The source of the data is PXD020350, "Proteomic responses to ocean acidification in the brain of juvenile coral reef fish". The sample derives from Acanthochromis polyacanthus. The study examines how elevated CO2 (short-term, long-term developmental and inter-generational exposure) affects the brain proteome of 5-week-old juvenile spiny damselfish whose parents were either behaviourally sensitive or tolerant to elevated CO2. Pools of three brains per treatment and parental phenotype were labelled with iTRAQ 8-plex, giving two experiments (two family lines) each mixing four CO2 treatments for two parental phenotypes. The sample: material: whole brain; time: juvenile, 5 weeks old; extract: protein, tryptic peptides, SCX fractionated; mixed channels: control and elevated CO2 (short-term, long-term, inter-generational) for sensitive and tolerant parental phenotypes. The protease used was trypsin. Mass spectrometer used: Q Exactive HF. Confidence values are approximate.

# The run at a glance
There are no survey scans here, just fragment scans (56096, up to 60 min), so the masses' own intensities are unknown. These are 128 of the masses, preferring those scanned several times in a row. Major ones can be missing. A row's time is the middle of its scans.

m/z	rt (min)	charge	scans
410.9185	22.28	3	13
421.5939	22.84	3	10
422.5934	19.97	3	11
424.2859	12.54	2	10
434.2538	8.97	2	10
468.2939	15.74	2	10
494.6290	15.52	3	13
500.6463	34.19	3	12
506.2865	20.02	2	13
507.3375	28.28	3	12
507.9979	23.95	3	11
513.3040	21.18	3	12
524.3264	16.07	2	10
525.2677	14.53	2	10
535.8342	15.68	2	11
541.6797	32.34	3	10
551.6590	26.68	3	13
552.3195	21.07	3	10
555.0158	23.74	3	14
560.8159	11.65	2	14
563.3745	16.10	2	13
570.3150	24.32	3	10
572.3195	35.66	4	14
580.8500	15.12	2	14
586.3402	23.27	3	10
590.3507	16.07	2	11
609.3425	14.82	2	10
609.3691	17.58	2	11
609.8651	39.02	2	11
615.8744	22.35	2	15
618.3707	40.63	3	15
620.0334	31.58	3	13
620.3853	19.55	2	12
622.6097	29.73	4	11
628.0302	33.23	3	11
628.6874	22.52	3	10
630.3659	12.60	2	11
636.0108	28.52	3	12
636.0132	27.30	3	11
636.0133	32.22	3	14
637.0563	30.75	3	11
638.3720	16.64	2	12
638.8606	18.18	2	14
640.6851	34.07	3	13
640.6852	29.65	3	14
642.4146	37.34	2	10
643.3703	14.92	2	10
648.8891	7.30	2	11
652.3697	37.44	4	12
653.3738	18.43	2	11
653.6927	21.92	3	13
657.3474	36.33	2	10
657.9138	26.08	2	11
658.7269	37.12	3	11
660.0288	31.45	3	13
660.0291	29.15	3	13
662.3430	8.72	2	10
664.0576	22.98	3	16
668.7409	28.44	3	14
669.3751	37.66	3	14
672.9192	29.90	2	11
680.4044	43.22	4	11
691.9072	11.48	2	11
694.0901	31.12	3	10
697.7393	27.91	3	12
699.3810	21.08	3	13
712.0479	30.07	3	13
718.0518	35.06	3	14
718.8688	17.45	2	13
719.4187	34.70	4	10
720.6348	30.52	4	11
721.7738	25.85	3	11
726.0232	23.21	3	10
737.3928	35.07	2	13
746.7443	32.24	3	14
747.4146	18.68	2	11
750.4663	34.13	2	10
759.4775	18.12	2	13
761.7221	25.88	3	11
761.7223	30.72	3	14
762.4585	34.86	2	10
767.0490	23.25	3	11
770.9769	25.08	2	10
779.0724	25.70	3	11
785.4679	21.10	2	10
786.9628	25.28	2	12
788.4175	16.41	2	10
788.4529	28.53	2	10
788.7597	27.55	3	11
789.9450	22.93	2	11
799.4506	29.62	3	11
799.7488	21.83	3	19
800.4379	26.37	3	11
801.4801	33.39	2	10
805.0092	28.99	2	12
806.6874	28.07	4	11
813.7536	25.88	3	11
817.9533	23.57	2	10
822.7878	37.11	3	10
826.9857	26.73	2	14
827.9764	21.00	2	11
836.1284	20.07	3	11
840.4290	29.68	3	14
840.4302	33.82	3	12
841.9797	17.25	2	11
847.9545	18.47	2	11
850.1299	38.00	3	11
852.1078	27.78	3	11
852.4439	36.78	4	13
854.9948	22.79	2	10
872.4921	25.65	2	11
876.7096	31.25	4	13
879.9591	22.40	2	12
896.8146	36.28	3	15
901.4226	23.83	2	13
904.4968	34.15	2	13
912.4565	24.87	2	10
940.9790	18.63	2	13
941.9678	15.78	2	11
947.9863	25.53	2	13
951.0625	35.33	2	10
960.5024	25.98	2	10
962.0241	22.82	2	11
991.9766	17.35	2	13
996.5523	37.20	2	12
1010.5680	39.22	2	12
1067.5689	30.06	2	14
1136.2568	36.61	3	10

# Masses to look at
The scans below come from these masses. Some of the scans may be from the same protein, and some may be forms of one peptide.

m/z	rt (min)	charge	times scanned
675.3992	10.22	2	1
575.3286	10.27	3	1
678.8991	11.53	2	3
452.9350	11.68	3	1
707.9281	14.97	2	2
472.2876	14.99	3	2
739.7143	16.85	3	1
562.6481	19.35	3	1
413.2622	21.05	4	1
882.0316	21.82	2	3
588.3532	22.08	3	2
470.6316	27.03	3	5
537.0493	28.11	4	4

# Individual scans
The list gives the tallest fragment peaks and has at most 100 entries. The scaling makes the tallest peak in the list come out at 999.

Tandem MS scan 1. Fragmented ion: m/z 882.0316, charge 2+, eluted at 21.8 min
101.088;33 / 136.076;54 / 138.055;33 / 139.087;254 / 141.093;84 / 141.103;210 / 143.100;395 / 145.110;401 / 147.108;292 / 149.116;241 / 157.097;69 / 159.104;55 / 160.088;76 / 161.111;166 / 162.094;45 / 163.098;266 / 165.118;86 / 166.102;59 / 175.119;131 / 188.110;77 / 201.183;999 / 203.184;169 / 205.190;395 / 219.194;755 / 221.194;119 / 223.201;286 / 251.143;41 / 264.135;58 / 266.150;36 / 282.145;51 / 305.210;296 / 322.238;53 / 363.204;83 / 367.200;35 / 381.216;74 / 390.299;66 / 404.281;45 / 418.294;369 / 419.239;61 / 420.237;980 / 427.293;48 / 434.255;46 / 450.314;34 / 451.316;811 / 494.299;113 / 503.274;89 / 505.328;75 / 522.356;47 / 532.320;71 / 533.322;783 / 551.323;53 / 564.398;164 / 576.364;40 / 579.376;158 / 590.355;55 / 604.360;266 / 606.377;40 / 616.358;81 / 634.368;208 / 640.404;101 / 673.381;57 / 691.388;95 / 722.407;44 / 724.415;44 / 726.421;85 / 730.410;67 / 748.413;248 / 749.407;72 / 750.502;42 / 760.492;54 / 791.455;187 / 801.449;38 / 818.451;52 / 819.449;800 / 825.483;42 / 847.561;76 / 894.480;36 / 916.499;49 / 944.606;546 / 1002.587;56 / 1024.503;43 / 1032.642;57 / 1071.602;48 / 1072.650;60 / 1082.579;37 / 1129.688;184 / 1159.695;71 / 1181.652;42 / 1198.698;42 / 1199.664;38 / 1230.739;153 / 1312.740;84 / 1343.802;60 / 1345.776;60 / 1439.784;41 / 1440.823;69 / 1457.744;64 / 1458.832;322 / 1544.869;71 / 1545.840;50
Potential peptides:
#1 [iTRAQ8plex]-DIASGAPPSVIK[iTRAQ8plex] [99%]
Peaks accounted for: {"b_1": 420.237, "y_1": 451.316, "b_6": 819.449, "b_2": 533.322, "y_6": 944.606, "cleaved tag": 305.210, "b_3": 604.360, "b_5": 748.413, "a_6": 791.455, "y_2": 564.398, "y_10": 1230.739, "internal PPSVI": 494.299, "b_4": 691.388, "b_11": 1312.740, "y_5": 847.561, "a_2": 505.328, "y_9": 1159.695, "b_5-H2O": 730.410, "y_11": 1343.802, "y_8": 1072.650, "internal PPS-H2O": 264.135, "b_4-H2O": 673.381, "internal PPS": 282.145, "b_7": 916.499, "b_10-H2O": 1181.652, "y_4": 750.502, "a_3": 576.364, "b_6-H2O": 801.449, "b_10": 1199.664, "b_9-H2O": 1082.579, "internal APP": 266.150}

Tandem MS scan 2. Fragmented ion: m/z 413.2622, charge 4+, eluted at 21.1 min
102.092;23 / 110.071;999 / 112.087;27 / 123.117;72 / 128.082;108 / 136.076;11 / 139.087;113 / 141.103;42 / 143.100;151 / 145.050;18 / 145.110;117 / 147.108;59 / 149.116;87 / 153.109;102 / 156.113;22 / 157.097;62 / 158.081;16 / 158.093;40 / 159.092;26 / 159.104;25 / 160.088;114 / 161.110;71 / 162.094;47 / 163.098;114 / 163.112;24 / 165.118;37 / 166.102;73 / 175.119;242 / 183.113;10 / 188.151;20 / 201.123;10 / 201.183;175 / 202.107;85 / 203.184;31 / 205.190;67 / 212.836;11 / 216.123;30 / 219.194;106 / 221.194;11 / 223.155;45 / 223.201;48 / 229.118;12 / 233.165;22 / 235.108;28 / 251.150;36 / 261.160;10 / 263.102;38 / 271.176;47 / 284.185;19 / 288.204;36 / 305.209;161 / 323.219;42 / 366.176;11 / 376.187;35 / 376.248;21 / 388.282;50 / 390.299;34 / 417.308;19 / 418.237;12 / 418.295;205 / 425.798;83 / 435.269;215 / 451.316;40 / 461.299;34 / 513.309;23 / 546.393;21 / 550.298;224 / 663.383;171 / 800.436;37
Potential peptides:
#1 [iTRAQ8plex]-LK[iTRAQ8plex]HLDFLR [99%]
Peaks accounted for: {"immonium H": 110.071, "y_1": 175.119, "y_4": 550.298, "y_3": 435.269, "b_1": 418.295, "y_5": 663.383, "cleaved tag": 305.209, "b_2 2+": 425.798, "y_2-NH3": 271.176, "internal HL-CO": 223.155, "y_1-NH3": 158.093, "internal DF": 263.102, "y_6": 800.436, "y_2": 288.204, "internal HL": 251.150, "internal LDF": 376.187, "a_1": 390.299, "internal DF-CO": 235.108, "immonium R-NH3": 112.087, "internal FL-CO": 233.165, "y_3-NH3": 418.237, "internal LD": 229.118, "internal HLD": 366.176, "internal FL": 261.160, "internal LD-CO": 201.123}

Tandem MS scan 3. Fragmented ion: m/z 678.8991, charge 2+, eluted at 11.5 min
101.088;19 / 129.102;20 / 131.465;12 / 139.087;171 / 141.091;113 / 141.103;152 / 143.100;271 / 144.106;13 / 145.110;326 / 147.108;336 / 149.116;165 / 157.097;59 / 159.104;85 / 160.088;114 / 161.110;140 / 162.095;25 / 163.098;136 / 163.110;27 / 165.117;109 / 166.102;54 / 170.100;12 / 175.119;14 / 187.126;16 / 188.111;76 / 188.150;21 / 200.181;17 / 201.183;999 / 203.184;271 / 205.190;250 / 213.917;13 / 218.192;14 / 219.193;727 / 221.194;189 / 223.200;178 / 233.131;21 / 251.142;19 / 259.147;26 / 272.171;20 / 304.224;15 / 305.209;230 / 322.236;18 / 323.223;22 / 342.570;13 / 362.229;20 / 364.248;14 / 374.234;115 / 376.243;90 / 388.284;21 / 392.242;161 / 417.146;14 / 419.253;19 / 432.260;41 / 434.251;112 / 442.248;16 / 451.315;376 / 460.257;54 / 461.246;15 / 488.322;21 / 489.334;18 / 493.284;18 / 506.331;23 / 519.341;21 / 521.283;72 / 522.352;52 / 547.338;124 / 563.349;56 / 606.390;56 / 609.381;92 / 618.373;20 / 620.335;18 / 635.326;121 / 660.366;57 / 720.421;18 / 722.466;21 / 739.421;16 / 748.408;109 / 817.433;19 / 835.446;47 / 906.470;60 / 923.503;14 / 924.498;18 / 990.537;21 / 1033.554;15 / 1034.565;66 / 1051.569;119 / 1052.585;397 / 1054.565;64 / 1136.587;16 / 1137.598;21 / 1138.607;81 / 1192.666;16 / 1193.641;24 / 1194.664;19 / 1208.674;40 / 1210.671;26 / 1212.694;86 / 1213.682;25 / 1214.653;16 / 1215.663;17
Potential peptides:
#1 [iTRAQ8plex]-SENLSAK[iTRAQ8plex] [90%]
Peaks accounted for: {"y_1": 451.315, "cleaved tag": 305.209, "b_1": 392.242, "b_3": 635.326, "b_4": 748.408, "y_3": 609.381, "b_2": 521.283, "b_6": 906.470, "y_2": 522.352, "b_5": 835.446, "y_4": 722.466, "b_5-H2O": 817.433, "a_2": 493.284, "a_1": 364.248}

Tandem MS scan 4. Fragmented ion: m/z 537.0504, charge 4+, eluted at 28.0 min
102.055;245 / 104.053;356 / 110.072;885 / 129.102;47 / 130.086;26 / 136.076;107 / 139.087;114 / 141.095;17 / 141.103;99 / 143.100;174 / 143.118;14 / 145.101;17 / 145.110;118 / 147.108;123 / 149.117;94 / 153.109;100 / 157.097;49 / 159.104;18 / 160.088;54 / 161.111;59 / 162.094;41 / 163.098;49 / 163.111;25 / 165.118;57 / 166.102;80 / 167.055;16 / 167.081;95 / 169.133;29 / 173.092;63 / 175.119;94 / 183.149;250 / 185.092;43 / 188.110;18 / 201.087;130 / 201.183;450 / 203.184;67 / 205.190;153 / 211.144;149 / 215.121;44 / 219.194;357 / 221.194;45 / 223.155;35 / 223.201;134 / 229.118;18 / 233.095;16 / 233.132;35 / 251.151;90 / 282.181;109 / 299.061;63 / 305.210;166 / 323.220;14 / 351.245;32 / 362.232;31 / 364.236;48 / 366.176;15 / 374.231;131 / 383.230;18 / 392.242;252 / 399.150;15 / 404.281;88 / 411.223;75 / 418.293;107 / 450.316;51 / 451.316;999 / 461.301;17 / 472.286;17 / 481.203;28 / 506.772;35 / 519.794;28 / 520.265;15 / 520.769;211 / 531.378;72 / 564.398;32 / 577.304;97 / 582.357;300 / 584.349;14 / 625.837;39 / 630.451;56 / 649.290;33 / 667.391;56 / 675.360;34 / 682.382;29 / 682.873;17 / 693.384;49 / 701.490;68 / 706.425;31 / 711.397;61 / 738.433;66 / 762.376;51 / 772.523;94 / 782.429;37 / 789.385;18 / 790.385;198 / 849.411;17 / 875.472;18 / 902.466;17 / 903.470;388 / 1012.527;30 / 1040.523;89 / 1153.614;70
Potential peptides:
#1 [iTRAQ8plex]-SPADDLHLPIAEMK[iTRAQ8plex] [99%]
Peaks accounted for: {"y_1": 451.316, "immonium H": 110.072, "b_6": 903.470, "immonium M": 104.053, "y_2": 582.357, "b_1": 392.242, "internal LP-CO": 183.149, "immonium E": 102.055, "b_7 2+": 520.769, "b_5": 790.385, "cleaved tag": 305.210, "internal LP": 211.144, "internal AE": 201.087, "internal PIA": 282.181, "b_8 2+": 577.304, "internal LH": 251.151, "b_7": 1040.523, "internal PIAE": 411.223, "b_8": 1153.614, "internal AE-CO": 173.092, "y_3": 711.397, "y_3-H2O": 693.384, "internal LHL": 364.236, "b_9 2+": 625.837, "y_4": 782.429, "internal LH-CO": 223.155, "b_4": 675.360, "internal PADDLH": 649.290, "a_7": 1012.527, "b_10 2+": 682.382, "internal DDLH": 481.203, "a_6": 875.472, "internal DL": 229.118, "a_2": 461.301, "internal DLH": 366.176, "internal PADD": 399.150}

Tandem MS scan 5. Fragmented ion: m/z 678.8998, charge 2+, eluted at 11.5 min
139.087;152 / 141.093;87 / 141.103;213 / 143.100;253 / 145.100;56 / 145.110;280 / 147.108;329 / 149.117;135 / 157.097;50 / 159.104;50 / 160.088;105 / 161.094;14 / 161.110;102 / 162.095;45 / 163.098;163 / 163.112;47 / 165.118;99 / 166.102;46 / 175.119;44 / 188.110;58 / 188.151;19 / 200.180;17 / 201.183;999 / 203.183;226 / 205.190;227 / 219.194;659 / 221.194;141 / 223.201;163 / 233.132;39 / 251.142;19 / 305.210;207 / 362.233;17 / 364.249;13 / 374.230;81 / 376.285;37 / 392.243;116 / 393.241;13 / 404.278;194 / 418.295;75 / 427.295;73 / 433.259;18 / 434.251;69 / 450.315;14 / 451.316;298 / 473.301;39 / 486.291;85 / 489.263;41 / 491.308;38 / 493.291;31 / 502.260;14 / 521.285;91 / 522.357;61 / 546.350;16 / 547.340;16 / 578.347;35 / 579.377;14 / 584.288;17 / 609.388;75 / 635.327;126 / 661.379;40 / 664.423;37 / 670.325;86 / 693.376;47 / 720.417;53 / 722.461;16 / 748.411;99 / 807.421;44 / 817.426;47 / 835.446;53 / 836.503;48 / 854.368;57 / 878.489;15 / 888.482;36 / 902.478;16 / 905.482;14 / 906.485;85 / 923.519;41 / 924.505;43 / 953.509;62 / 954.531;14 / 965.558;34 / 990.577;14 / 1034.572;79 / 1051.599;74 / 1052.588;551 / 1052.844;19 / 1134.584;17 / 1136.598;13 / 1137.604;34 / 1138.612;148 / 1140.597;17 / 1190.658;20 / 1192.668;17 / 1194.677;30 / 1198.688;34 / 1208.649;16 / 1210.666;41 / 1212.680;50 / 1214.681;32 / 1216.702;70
The same precursor as scan 3 and at about the same time. The peaks in common include scan 3's b_3, b_4, b_5, b_6, y_1, y_2, y_3 and y_4.
Potential peptides:
#1 [iTRAQ8plex]-SENLSAK[iTRAQ8plex] [90%]
Peaks accounted for: {"y_1": 451.316, "cleaved tag": 305.210, "b_3": 635.327, "b_1": 392.243, "b_4": 748.411, "b_2": 521.285, "b_6": 906.485, "y_3": 609.388, "y_2": 522.357, "b_5": 835.446, "a_4": 720.417, "y_5": 836.503, "b_5-H2O": 817.426, "b_6-H2O": 888.482, "y_6": 965.558, "a_2": 493.291, "y_4": 722.461, "a_6": 878.489, "a_1": 364.249}

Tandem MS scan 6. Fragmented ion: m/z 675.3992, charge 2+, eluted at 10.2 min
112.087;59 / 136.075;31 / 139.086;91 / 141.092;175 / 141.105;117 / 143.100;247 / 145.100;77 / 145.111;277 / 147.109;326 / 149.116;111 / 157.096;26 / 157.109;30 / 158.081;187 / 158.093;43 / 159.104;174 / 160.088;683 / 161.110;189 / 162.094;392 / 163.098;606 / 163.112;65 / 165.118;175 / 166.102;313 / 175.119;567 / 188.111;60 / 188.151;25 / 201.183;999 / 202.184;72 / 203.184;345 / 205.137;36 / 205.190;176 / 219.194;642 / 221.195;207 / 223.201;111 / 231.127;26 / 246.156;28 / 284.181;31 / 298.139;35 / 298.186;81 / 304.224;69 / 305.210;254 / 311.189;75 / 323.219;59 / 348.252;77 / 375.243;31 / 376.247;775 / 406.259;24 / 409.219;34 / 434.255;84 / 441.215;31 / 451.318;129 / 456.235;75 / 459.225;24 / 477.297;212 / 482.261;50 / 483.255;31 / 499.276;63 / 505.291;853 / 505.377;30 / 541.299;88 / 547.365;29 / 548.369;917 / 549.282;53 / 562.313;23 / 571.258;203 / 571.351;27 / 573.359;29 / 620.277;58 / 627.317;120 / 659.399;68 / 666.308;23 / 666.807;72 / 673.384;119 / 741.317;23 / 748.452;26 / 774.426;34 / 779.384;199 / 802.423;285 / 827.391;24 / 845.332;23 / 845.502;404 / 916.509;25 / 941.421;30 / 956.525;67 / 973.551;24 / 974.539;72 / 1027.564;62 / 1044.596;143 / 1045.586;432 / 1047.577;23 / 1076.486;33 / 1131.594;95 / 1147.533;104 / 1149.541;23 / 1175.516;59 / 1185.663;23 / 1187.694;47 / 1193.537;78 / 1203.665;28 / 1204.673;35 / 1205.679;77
Potential peptides:
#1 [iTRAQ8plex]-AEPAEPK[iTRAQ8plex] [99%]
Peaks accounted for: {"y_2": 548.369, "b_2": 505.291, "b_1": 376.247, "y_5": 845.502, "b_5": 802.423, "cleaved tag": 305.210, "a_2": 477.297, "y_1": 451.318, "b_4": 673.384, "a_1": 348.252, "y_6": 974.539, "y_3-H2O": 659.399, "y_6-H2O": 956.525, "internal EPA": 298.139, "a_5": 774.426, "y_4": 748.452}

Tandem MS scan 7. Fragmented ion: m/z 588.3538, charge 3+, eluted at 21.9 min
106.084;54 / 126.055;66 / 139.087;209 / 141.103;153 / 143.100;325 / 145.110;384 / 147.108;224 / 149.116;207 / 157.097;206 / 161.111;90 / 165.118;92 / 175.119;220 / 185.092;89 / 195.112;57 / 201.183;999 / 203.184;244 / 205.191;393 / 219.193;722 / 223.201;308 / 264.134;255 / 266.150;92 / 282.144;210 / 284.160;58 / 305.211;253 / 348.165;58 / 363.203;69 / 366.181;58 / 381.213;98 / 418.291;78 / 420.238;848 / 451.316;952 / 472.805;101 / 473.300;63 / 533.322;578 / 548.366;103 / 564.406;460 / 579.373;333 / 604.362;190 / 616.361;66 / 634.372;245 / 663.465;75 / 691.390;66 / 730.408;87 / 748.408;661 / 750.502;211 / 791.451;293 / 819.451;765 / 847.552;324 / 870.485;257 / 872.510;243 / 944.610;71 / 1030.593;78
The same neutral mass as scan 1, at another charge and at about the same time. The peaks in common include that scan's b_4, b_5, b_6, y_1, y_2, y_4, y_5 and y_6.
Potential peptides:
#1 [iTRAQ8plex]-DIASGAPPSVIK[iTRAQ8plex] [99%]
Peaks accounted for: {"y_1": 451.316, "b_1": 420.238, "b_6": 819.451, "b_5": 748.408, "b_2": 533.322, "y_2": 564.406, "y_5": 847.552, "a_6": 791.451, "internal PPS-H2O": 264.134, "cleaved tag": 305.211, "y_4": 750.502, "internal PPS": 282.144, "internal PS-CO": 157.097, "b_3": 604.362, "y_6 2+": 472.805, "internal PPSV": 381.213, "internal APP": 266.150, "internal PS": 185.092, "b_5-H2O": 730.408, "y_3": 663.465, "y_6": 944.610, "b_4": 691.390, "internal PSV": 284.160, "internal PP": 195.112}

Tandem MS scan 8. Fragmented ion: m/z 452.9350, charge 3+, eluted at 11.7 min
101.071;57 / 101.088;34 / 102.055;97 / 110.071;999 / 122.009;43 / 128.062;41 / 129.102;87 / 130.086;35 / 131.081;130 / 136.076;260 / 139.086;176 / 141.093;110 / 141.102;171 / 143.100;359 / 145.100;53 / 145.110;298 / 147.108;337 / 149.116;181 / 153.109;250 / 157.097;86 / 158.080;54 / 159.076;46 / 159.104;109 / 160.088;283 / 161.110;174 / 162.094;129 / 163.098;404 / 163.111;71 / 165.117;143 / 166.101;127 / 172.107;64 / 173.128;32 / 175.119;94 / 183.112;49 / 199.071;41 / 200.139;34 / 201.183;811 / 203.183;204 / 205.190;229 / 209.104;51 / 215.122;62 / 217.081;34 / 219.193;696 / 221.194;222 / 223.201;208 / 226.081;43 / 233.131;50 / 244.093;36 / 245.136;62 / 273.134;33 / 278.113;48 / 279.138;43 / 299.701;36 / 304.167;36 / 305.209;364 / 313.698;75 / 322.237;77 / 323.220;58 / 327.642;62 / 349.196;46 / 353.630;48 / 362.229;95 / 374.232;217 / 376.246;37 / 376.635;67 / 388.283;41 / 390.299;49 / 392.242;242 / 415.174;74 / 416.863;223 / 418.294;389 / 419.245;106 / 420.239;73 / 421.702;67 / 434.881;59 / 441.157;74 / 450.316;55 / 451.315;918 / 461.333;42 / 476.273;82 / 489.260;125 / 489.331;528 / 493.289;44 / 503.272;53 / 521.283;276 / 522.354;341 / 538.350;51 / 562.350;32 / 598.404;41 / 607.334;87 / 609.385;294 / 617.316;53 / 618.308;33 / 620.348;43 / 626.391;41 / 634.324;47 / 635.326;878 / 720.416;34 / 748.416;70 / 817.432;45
Same neutral mass as scan 3, at another charge and at about the same time. Shared peaks include scan 3's b_1, b_2, b_3, b_4, y_1, y_2 and y_3.
Potential peptides:
#1 [iTRAQ8plex]-SENLSAK[iTRAQ8plex] [99%]
Peaks accounted for: {"y_1": 451.315, "b_3": 635.326, "cleaved tag": 305.209, "y_2": 522.354, "y_3": 609.385, "b_2": 521.283, "b_1": 392.242, "immonium E": 102.055, "a_3": 607.334, "b_4": 748.416, "b_3-H2O": 617.316, "b_2-H2O": 503.272, "b_5-H2O": 817.432, "a_2": 493.289, "a_4": 720.416}

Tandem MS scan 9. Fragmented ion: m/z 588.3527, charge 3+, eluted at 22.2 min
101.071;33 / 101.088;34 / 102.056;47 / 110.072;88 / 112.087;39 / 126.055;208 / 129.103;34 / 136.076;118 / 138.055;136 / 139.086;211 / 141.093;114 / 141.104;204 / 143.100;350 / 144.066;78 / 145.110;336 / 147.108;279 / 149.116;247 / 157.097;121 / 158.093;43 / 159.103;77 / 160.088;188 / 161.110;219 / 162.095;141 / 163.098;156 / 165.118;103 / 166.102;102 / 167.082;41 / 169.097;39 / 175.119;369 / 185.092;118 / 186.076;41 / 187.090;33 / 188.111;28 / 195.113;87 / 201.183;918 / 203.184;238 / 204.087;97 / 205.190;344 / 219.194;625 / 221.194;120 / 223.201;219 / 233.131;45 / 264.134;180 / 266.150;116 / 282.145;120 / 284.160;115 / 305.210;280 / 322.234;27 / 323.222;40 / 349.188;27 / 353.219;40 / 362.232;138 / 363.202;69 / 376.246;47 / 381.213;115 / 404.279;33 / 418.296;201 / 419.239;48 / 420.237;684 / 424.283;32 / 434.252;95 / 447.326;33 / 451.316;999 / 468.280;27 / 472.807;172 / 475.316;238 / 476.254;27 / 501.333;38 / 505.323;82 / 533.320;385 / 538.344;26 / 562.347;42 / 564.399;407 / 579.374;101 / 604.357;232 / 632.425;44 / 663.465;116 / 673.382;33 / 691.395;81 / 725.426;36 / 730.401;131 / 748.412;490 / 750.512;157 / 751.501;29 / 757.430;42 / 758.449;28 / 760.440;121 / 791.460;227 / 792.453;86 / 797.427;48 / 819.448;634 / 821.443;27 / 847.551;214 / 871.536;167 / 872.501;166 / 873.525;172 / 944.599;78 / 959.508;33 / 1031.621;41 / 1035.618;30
Same precursor as scan 7 and at about the same time. Recurring here: scan 7's b_5, b_6, y_1, y_2, y_3, y_5, y_6 and y_6 2+.
Potential peptides:
#1 [iTRAQ8plex]-DIASGAPPSVIK[iTRAQ8plex] [99%]
Peaks accounted for: {"y_1": 451.316, "b_1": 420.237, "b_6": 819.448, "b_5": 748.412, "y_2": 564.399, "b_2": 533.320, "cleaved tag": 305.210, "b_3": 604.357, "y_5": 847.551, "internal PPS-H2O": 264.134, "y_6 2+": 472.807, "b_5-H2O": 730.401, "internal PPS": 282.145, "internal APP": 266.150, "y_3": 663.465, "internal PSV": 284.160, "internal PPSV": 381.213, "a_2": 505.323, "b_4": 691.395, "y_6": 944.599, "b_4-H2O": 673.382, "y_5 2+": 424.283}

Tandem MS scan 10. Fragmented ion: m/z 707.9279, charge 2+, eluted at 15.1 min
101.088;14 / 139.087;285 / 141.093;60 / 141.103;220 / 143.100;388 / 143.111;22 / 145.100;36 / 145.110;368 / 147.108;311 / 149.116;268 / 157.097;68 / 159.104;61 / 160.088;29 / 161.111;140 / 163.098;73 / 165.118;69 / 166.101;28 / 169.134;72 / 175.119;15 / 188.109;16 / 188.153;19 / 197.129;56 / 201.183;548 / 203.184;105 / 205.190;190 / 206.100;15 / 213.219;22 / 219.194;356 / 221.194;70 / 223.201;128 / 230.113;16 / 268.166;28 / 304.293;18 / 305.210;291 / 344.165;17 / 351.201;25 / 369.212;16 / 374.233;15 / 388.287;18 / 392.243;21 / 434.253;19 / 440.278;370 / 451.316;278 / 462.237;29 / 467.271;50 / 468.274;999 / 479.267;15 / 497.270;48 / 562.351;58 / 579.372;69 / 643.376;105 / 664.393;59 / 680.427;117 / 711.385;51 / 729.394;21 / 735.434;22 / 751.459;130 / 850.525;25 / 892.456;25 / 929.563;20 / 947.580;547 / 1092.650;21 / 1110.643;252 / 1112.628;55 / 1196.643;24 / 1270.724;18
Potential peptides:
#1 [iTRAQ8plex]-YPVATQK[iTRAQ8plex] [99%]
Peaks accounted for: {"b_1": 468.274, "y_6": 947.580, "a_1": 440.278, "cleaved tag": 305.210, "y_1": 451.316, "y_4": 751.459, "y_3": 680.427, "y_2": 579.372, "b_3": 664.393, "y_2-NH3": 562.351, "internal PVATQ": 497.270, "internal PVA": 268.166, "y_5": 850.525, "b_4": 735.434, "y_6-H2O": 929.563, "internal PVAT": 369.212}

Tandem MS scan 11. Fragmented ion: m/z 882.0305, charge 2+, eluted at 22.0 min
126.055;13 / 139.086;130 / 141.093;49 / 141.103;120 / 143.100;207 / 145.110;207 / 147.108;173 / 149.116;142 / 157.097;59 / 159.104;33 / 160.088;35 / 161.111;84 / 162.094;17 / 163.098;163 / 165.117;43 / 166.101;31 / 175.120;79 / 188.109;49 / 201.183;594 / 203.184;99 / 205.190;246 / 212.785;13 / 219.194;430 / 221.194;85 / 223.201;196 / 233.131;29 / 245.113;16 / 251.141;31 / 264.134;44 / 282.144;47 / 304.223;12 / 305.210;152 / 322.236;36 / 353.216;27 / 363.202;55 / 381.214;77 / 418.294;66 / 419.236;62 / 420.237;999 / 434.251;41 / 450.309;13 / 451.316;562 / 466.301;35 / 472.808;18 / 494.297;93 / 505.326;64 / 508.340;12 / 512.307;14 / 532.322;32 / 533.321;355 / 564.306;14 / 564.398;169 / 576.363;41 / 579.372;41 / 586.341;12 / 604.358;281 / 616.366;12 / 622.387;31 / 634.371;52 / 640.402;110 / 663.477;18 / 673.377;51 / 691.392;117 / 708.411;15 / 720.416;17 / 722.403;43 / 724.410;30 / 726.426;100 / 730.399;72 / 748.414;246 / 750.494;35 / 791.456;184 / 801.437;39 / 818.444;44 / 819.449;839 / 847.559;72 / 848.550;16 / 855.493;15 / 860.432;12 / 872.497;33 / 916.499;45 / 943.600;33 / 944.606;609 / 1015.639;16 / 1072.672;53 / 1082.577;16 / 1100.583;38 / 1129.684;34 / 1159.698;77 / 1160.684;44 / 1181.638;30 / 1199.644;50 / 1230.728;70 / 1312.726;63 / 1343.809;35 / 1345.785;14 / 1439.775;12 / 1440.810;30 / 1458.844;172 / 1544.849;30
Same precursor as scan 1 and at about the same time. Shared peaks include that scan's y_2, y_4, y_5, y_6, y_8, y_9, y_10 and y_11.
Potential peptides:
#1 [iTRAQ8plex]-DIASGAPPSVIK[iTRAQ8plex] [99%]
Peaks accounted for: {"b_1": 420.237, "b_6": 819.449, "y_6": 944.606, "y_1": 451.316, "b_2": 533.321, "b_3": 604.358, "b_5": 748.414, "a_6": 791.456, "y_2": 564.398, "cleaved tag": 305.210, "b_4": 691.392, "internal PPSVI": 494.297, "y_9": 1159.698, "internal PPSV": 381.214, "y_5": 847.559, "b_5-H2O": 730.399, "y_10": 1230.728, "a_2": 505.326, "b_11": 1312.726, "y_8": 1072.672, "b_4-H2O": 673.377, "b_10": 1199.644, "internal PPS": 282.144, "b_7": 916.499, "internal PPS-H2O": 264.134, "a_3": 576.363, "b_6-H2O": 801.437, "b_9": 1100.583, "y_11": 1343.809, "y_4": 750.494, "b_10-H2O": 1181.638, "y_6 2+": 472.808, "y_3": 663.477, "a_5": 720.416, "y_7": 1015.639, "b_9-H2O": 1082.577, "b_3-H2O": 586.341}

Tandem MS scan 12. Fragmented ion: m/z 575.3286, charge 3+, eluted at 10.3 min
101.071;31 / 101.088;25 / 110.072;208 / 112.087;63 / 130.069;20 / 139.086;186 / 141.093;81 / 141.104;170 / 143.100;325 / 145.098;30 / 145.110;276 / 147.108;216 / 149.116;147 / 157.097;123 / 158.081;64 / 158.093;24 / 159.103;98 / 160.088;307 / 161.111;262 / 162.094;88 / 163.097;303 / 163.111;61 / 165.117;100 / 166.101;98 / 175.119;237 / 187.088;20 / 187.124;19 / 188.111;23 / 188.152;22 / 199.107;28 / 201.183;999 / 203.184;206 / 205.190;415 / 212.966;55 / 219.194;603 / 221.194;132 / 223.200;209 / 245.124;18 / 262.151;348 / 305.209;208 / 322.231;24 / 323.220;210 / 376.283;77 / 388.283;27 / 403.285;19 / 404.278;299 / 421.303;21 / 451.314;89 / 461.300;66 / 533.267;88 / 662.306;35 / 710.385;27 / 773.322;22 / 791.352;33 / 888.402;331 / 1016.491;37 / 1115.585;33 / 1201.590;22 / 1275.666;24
Potential peptides:
#1 [iTRAQ8plex]-VK[iTRAQ8plex]PEEAAESR [99%]
Peaks accounted for: {"y_2": 262.151, "y_8": 888.402, "b_1": 404.278, "y_1": 175.119, "cleaved tag": 305.209, "y_5": 533.267, "a_1": 376.283, "immonium R-NH3": 112.087, "y_6": 662.306, "y_7": 791.352, "y_1-NH3": 158.093, "y_2-NH3": 245.124}

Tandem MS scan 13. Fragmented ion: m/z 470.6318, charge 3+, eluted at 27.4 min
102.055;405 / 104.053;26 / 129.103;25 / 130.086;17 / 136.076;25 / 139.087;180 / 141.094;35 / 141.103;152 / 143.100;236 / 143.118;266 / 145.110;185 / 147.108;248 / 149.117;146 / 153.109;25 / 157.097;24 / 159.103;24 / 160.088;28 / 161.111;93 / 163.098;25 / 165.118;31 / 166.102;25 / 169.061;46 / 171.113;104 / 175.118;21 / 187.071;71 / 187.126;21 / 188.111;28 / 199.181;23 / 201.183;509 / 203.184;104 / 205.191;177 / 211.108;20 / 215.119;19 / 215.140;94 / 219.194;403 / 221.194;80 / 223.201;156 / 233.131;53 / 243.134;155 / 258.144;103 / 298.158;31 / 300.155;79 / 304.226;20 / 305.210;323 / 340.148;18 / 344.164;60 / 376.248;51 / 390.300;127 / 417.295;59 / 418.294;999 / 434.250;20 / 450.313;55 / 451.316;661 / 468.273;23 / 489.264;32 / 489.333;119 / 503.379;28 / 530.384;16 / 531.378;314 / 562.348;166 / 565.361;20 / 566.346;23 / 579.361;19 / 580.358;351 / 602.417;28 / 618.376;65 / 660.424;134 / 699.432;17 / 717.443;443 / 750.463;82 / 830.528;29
Potential peptides:
#1 [iTRAQ8plex]-ILEGLEK[iTRAQ8plex] [90%]
#2 [iTRAQ8plex]-LLEGLEK[iTRAQ8plex] [5%]
Peaks accounted for, taking the likeliest candidate: {"b_1": 418.294, "y_1": 451.316, "b_4": 717.443, "immonium E": 102.055, "y_2": 580.358, "cleaved tag": 305.210, "b_2": 531.378, "y_2-H2O": 562.348, "b_3": 660.424, "a_1": 390.300, "y_4": 750.463, "internal LEG": 300.155, "b_5": 830.528, "a_2": 503.379, "b_4-H2O": 699.432}

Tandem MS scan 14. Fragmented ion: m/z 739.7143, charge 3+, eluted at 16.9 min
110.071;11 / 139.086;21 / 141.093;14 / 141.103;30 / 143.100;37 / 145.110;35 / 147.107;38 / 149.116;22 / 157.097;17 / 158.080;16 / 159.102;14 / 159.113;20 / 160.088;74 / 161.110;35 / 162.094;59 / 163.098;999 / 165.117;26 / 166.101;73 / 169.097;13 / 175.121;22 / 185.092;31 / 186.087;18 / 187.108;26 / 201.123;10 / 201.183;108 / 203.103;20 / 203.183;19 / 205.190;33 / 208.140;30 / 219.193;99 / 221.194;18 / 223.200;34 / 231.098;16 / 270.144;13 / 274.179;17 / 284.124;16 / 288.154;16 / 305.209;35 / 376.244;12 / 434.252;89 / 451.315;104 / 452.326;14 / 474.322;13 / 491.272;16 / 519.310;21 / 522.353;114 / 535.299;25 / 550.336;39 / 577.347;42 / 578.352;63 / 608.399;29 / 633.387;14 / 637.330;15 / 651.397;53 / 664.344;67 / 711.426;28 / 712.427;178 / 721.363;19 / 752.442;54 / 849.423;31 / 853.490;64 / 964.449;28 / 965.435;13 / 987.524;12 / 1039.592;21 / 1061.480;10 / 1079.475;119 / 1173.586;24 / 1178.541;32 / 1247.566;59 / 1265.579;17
Potential peptides:
#1 [iTRAQ8plex]-ETEGQDDVSVTTEAK[iTRAQ8plex] [99%]
Peaks accounted for: {"b_7": 1079.475, "y_2": 522.353, "y_1": 451.315, "b_1": 434.252, "b_3": 664.344, "y_5": 853.490, "b_9-H2O": 1247.566, "y_4": 752.442, "y_3": 651.397, "cleaved tag": 305.209, "b_8": 1178.541, "b_5": 849.423, "b_6": 964.449, "b_2": 535.299, "y_7": 1039.592, "b_4": 721.363, "b_9": 1265.579, "internal SVT": 288.154, "y_3-H2O": 633.387, "internal SVT-H2O": 270.144}

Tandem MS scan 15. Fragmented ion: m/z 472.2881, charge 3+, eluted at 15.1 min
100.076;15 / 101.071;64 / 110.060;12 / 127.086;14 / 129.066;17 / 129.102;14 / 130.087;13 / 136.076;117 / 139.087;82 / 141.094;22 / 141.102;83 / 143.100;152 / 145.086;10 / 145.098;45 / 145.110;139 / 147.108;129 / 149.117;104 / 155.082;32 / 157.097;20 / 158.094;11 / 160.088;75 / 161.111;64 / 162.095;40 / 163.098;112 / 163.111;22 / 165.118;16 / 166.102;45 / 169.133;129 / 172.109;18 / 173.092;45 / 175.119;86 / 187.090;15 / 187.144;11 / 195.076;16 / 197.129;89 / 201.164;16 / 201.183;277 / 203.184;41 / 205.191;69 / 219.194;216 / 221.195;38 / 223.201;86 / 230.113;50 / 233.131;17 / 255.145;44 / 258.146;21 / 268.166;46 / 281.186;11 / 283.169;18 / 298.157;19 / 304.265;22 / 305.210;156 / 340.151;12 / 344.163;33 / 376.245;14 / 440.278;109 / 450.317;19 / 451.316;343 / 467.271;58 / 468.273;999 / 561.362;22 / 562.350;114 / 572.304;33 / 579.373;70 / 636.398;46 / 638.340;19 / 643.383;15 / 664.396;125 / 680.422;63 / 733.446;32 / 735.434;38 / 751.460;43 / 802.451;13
The same neutral mass as scan 10, at another charge and at about the same time. The peaks in common include that scan's b_1, b_3, b_4, y_1, y_2, y_3 and y_4.
Potential peptides:
#1 [iTRAQ8plex]-YPVATQK[iTRAQ8plex] [99%]
Peaks accounted for: {"b_1": 468.273, "y_1": 451.316, "cleaved tag": 305.210, "internal PV-CO": 169.133, "b_3": 664.396, "immonium Y": 136.076, "y_2-NH3": 562.350, "a_1": 440.278, "internal PV": 197.129, "y_2": 579.373, "immonium Q": 101.071, "y_3": 680.422, "internal TQ": 230.113, "internal PVA": 268.166, "a_3": 636.398, "internal AT": 173.092, "internal AT-CO": 145.098, "y_4": 751.460, "b_4": 735.434, "y_4-H2O": 733.446, "internal AT-H2O": 155.082, "y_2-H2O": 561.362}

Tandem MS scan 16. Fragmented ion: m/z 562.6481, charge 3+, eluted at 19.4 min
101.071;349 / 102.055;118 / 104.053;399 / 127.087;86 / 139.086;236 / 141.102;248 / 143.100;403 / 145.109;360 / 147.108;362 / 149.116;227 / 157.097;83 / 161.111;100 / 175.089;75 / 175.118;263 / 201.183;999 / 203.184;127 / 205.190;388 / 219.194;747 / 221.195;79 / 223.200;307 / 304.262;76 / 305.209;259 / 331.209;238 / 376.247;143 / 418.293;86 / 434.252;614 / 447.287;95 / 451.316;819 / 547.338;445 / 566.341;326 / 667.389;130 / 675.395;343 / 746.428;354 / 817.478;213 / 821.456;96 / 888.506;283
Potential peptides:
#1 [iTRAQ8plex]-EIQAAAMTDK[iTRAQ8plex] [99%]
Peaks accounted for: {"y_1": 451.316, "b_1": 434.252, "b_2": 547.338, "immonium M": 104.053, "b_4": 746.428, "immonium Q": 101.071, "b_3": 675.395, "y_2": 566.341, "b_6": 888.506, "cleaved tag": 305.209, "b_5": 817.478, "y_3": 667.389, "immonium E": 102.055}

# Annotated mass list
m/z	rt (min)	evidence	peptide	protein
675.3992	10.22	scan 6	[iTRAQ8plex]-AEPAEPK[iTRAQ8plex]	Microtubule-associated protein 1Ab (A0A3Q1EYE7)
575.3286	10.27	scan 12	[iTRAQ8plex]-VK[iTRAQ8plex]PEEAAESR	Microtubule-associated protein 1Ab (A0A3Q1EYE7)
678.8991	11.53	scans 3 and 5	[iTRAQ8plex]-SENLSAK[iTRAQ8plex]	Microtubule-associated protein 1Ab (A0A3Q1EYE7)
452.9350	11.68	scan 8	[iTRAQ8plex]-SENLSAK[iTRAQ8plex]	Microtubule-associated protein 1Ab (A0A3Q1EYE7)
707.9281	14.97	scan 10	[iTRAQ8plex]-YPVATQK[iTRAQ8plex]	Microtubule-associated protein 1Ab (A0A3Q1EYE7)
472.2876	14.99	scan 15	[iTRAQ8plex]-YPVATQK[iTRAQ8plex]	Microtubule-associated protein 1Ab (A0A3Q1EYE7)
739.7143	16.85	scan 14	[iTRAQ8plex]-ETEGQDDVSVTTEAK[iTRAQ8plex]	Microtubule-associated protein 1Ab (A0A3Q1EYE7)
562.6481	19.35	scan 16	[iTRAQ8plex]-EIQAAAMTDK[iTRAQ8plex]	Microtubule-associated protein 1Ab (A0A3Q1EYE7)
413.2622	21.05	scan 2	[iTRAQ8plex]-LK[iTRAQ8plex]HLDFLR	Microtubule-associated protein 1Ab (A0A3Q1EYE7)
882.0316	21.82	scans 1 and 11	[iTRAQ8plex]-DIASGAPPSVIK[iTRAQ8plex]	Microtubule-associated protein 1Ab (A0A3Q1EYE7)
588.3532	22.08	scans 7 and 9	[iTRAQ8plex]-DIASGAPPSVIK[iTRAQ8plex]	Microtubule-associated protein 1Ab (A0A3Q1EYE7)
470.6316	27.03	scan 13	[iTRAQ8plex]-ILEGLEK[iTRAQ8plex]	Microtubule-associated protein 1Ab (A0A3Q1EYE7)
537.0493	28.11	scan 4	[iTRAQ8plex]-SPADDLHLPIAEMK[iTRAQ8plex]	Microtubule-associated protein 1Ab (A0A3Q1EYE7)

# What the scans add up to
- Scans 1, 2, 3, 4, 5, 6, 7, 8, 9, 10, 11, 12, 13, 14, 15 and 16: 10 peptides of Microtubule-associated protein 1Ab (A0A3Q1EYE7). These scans cover residues 276-309, 337-351, 482-488, 672-678, 724-733, 836-845 and 947-960 of its 4070 residues.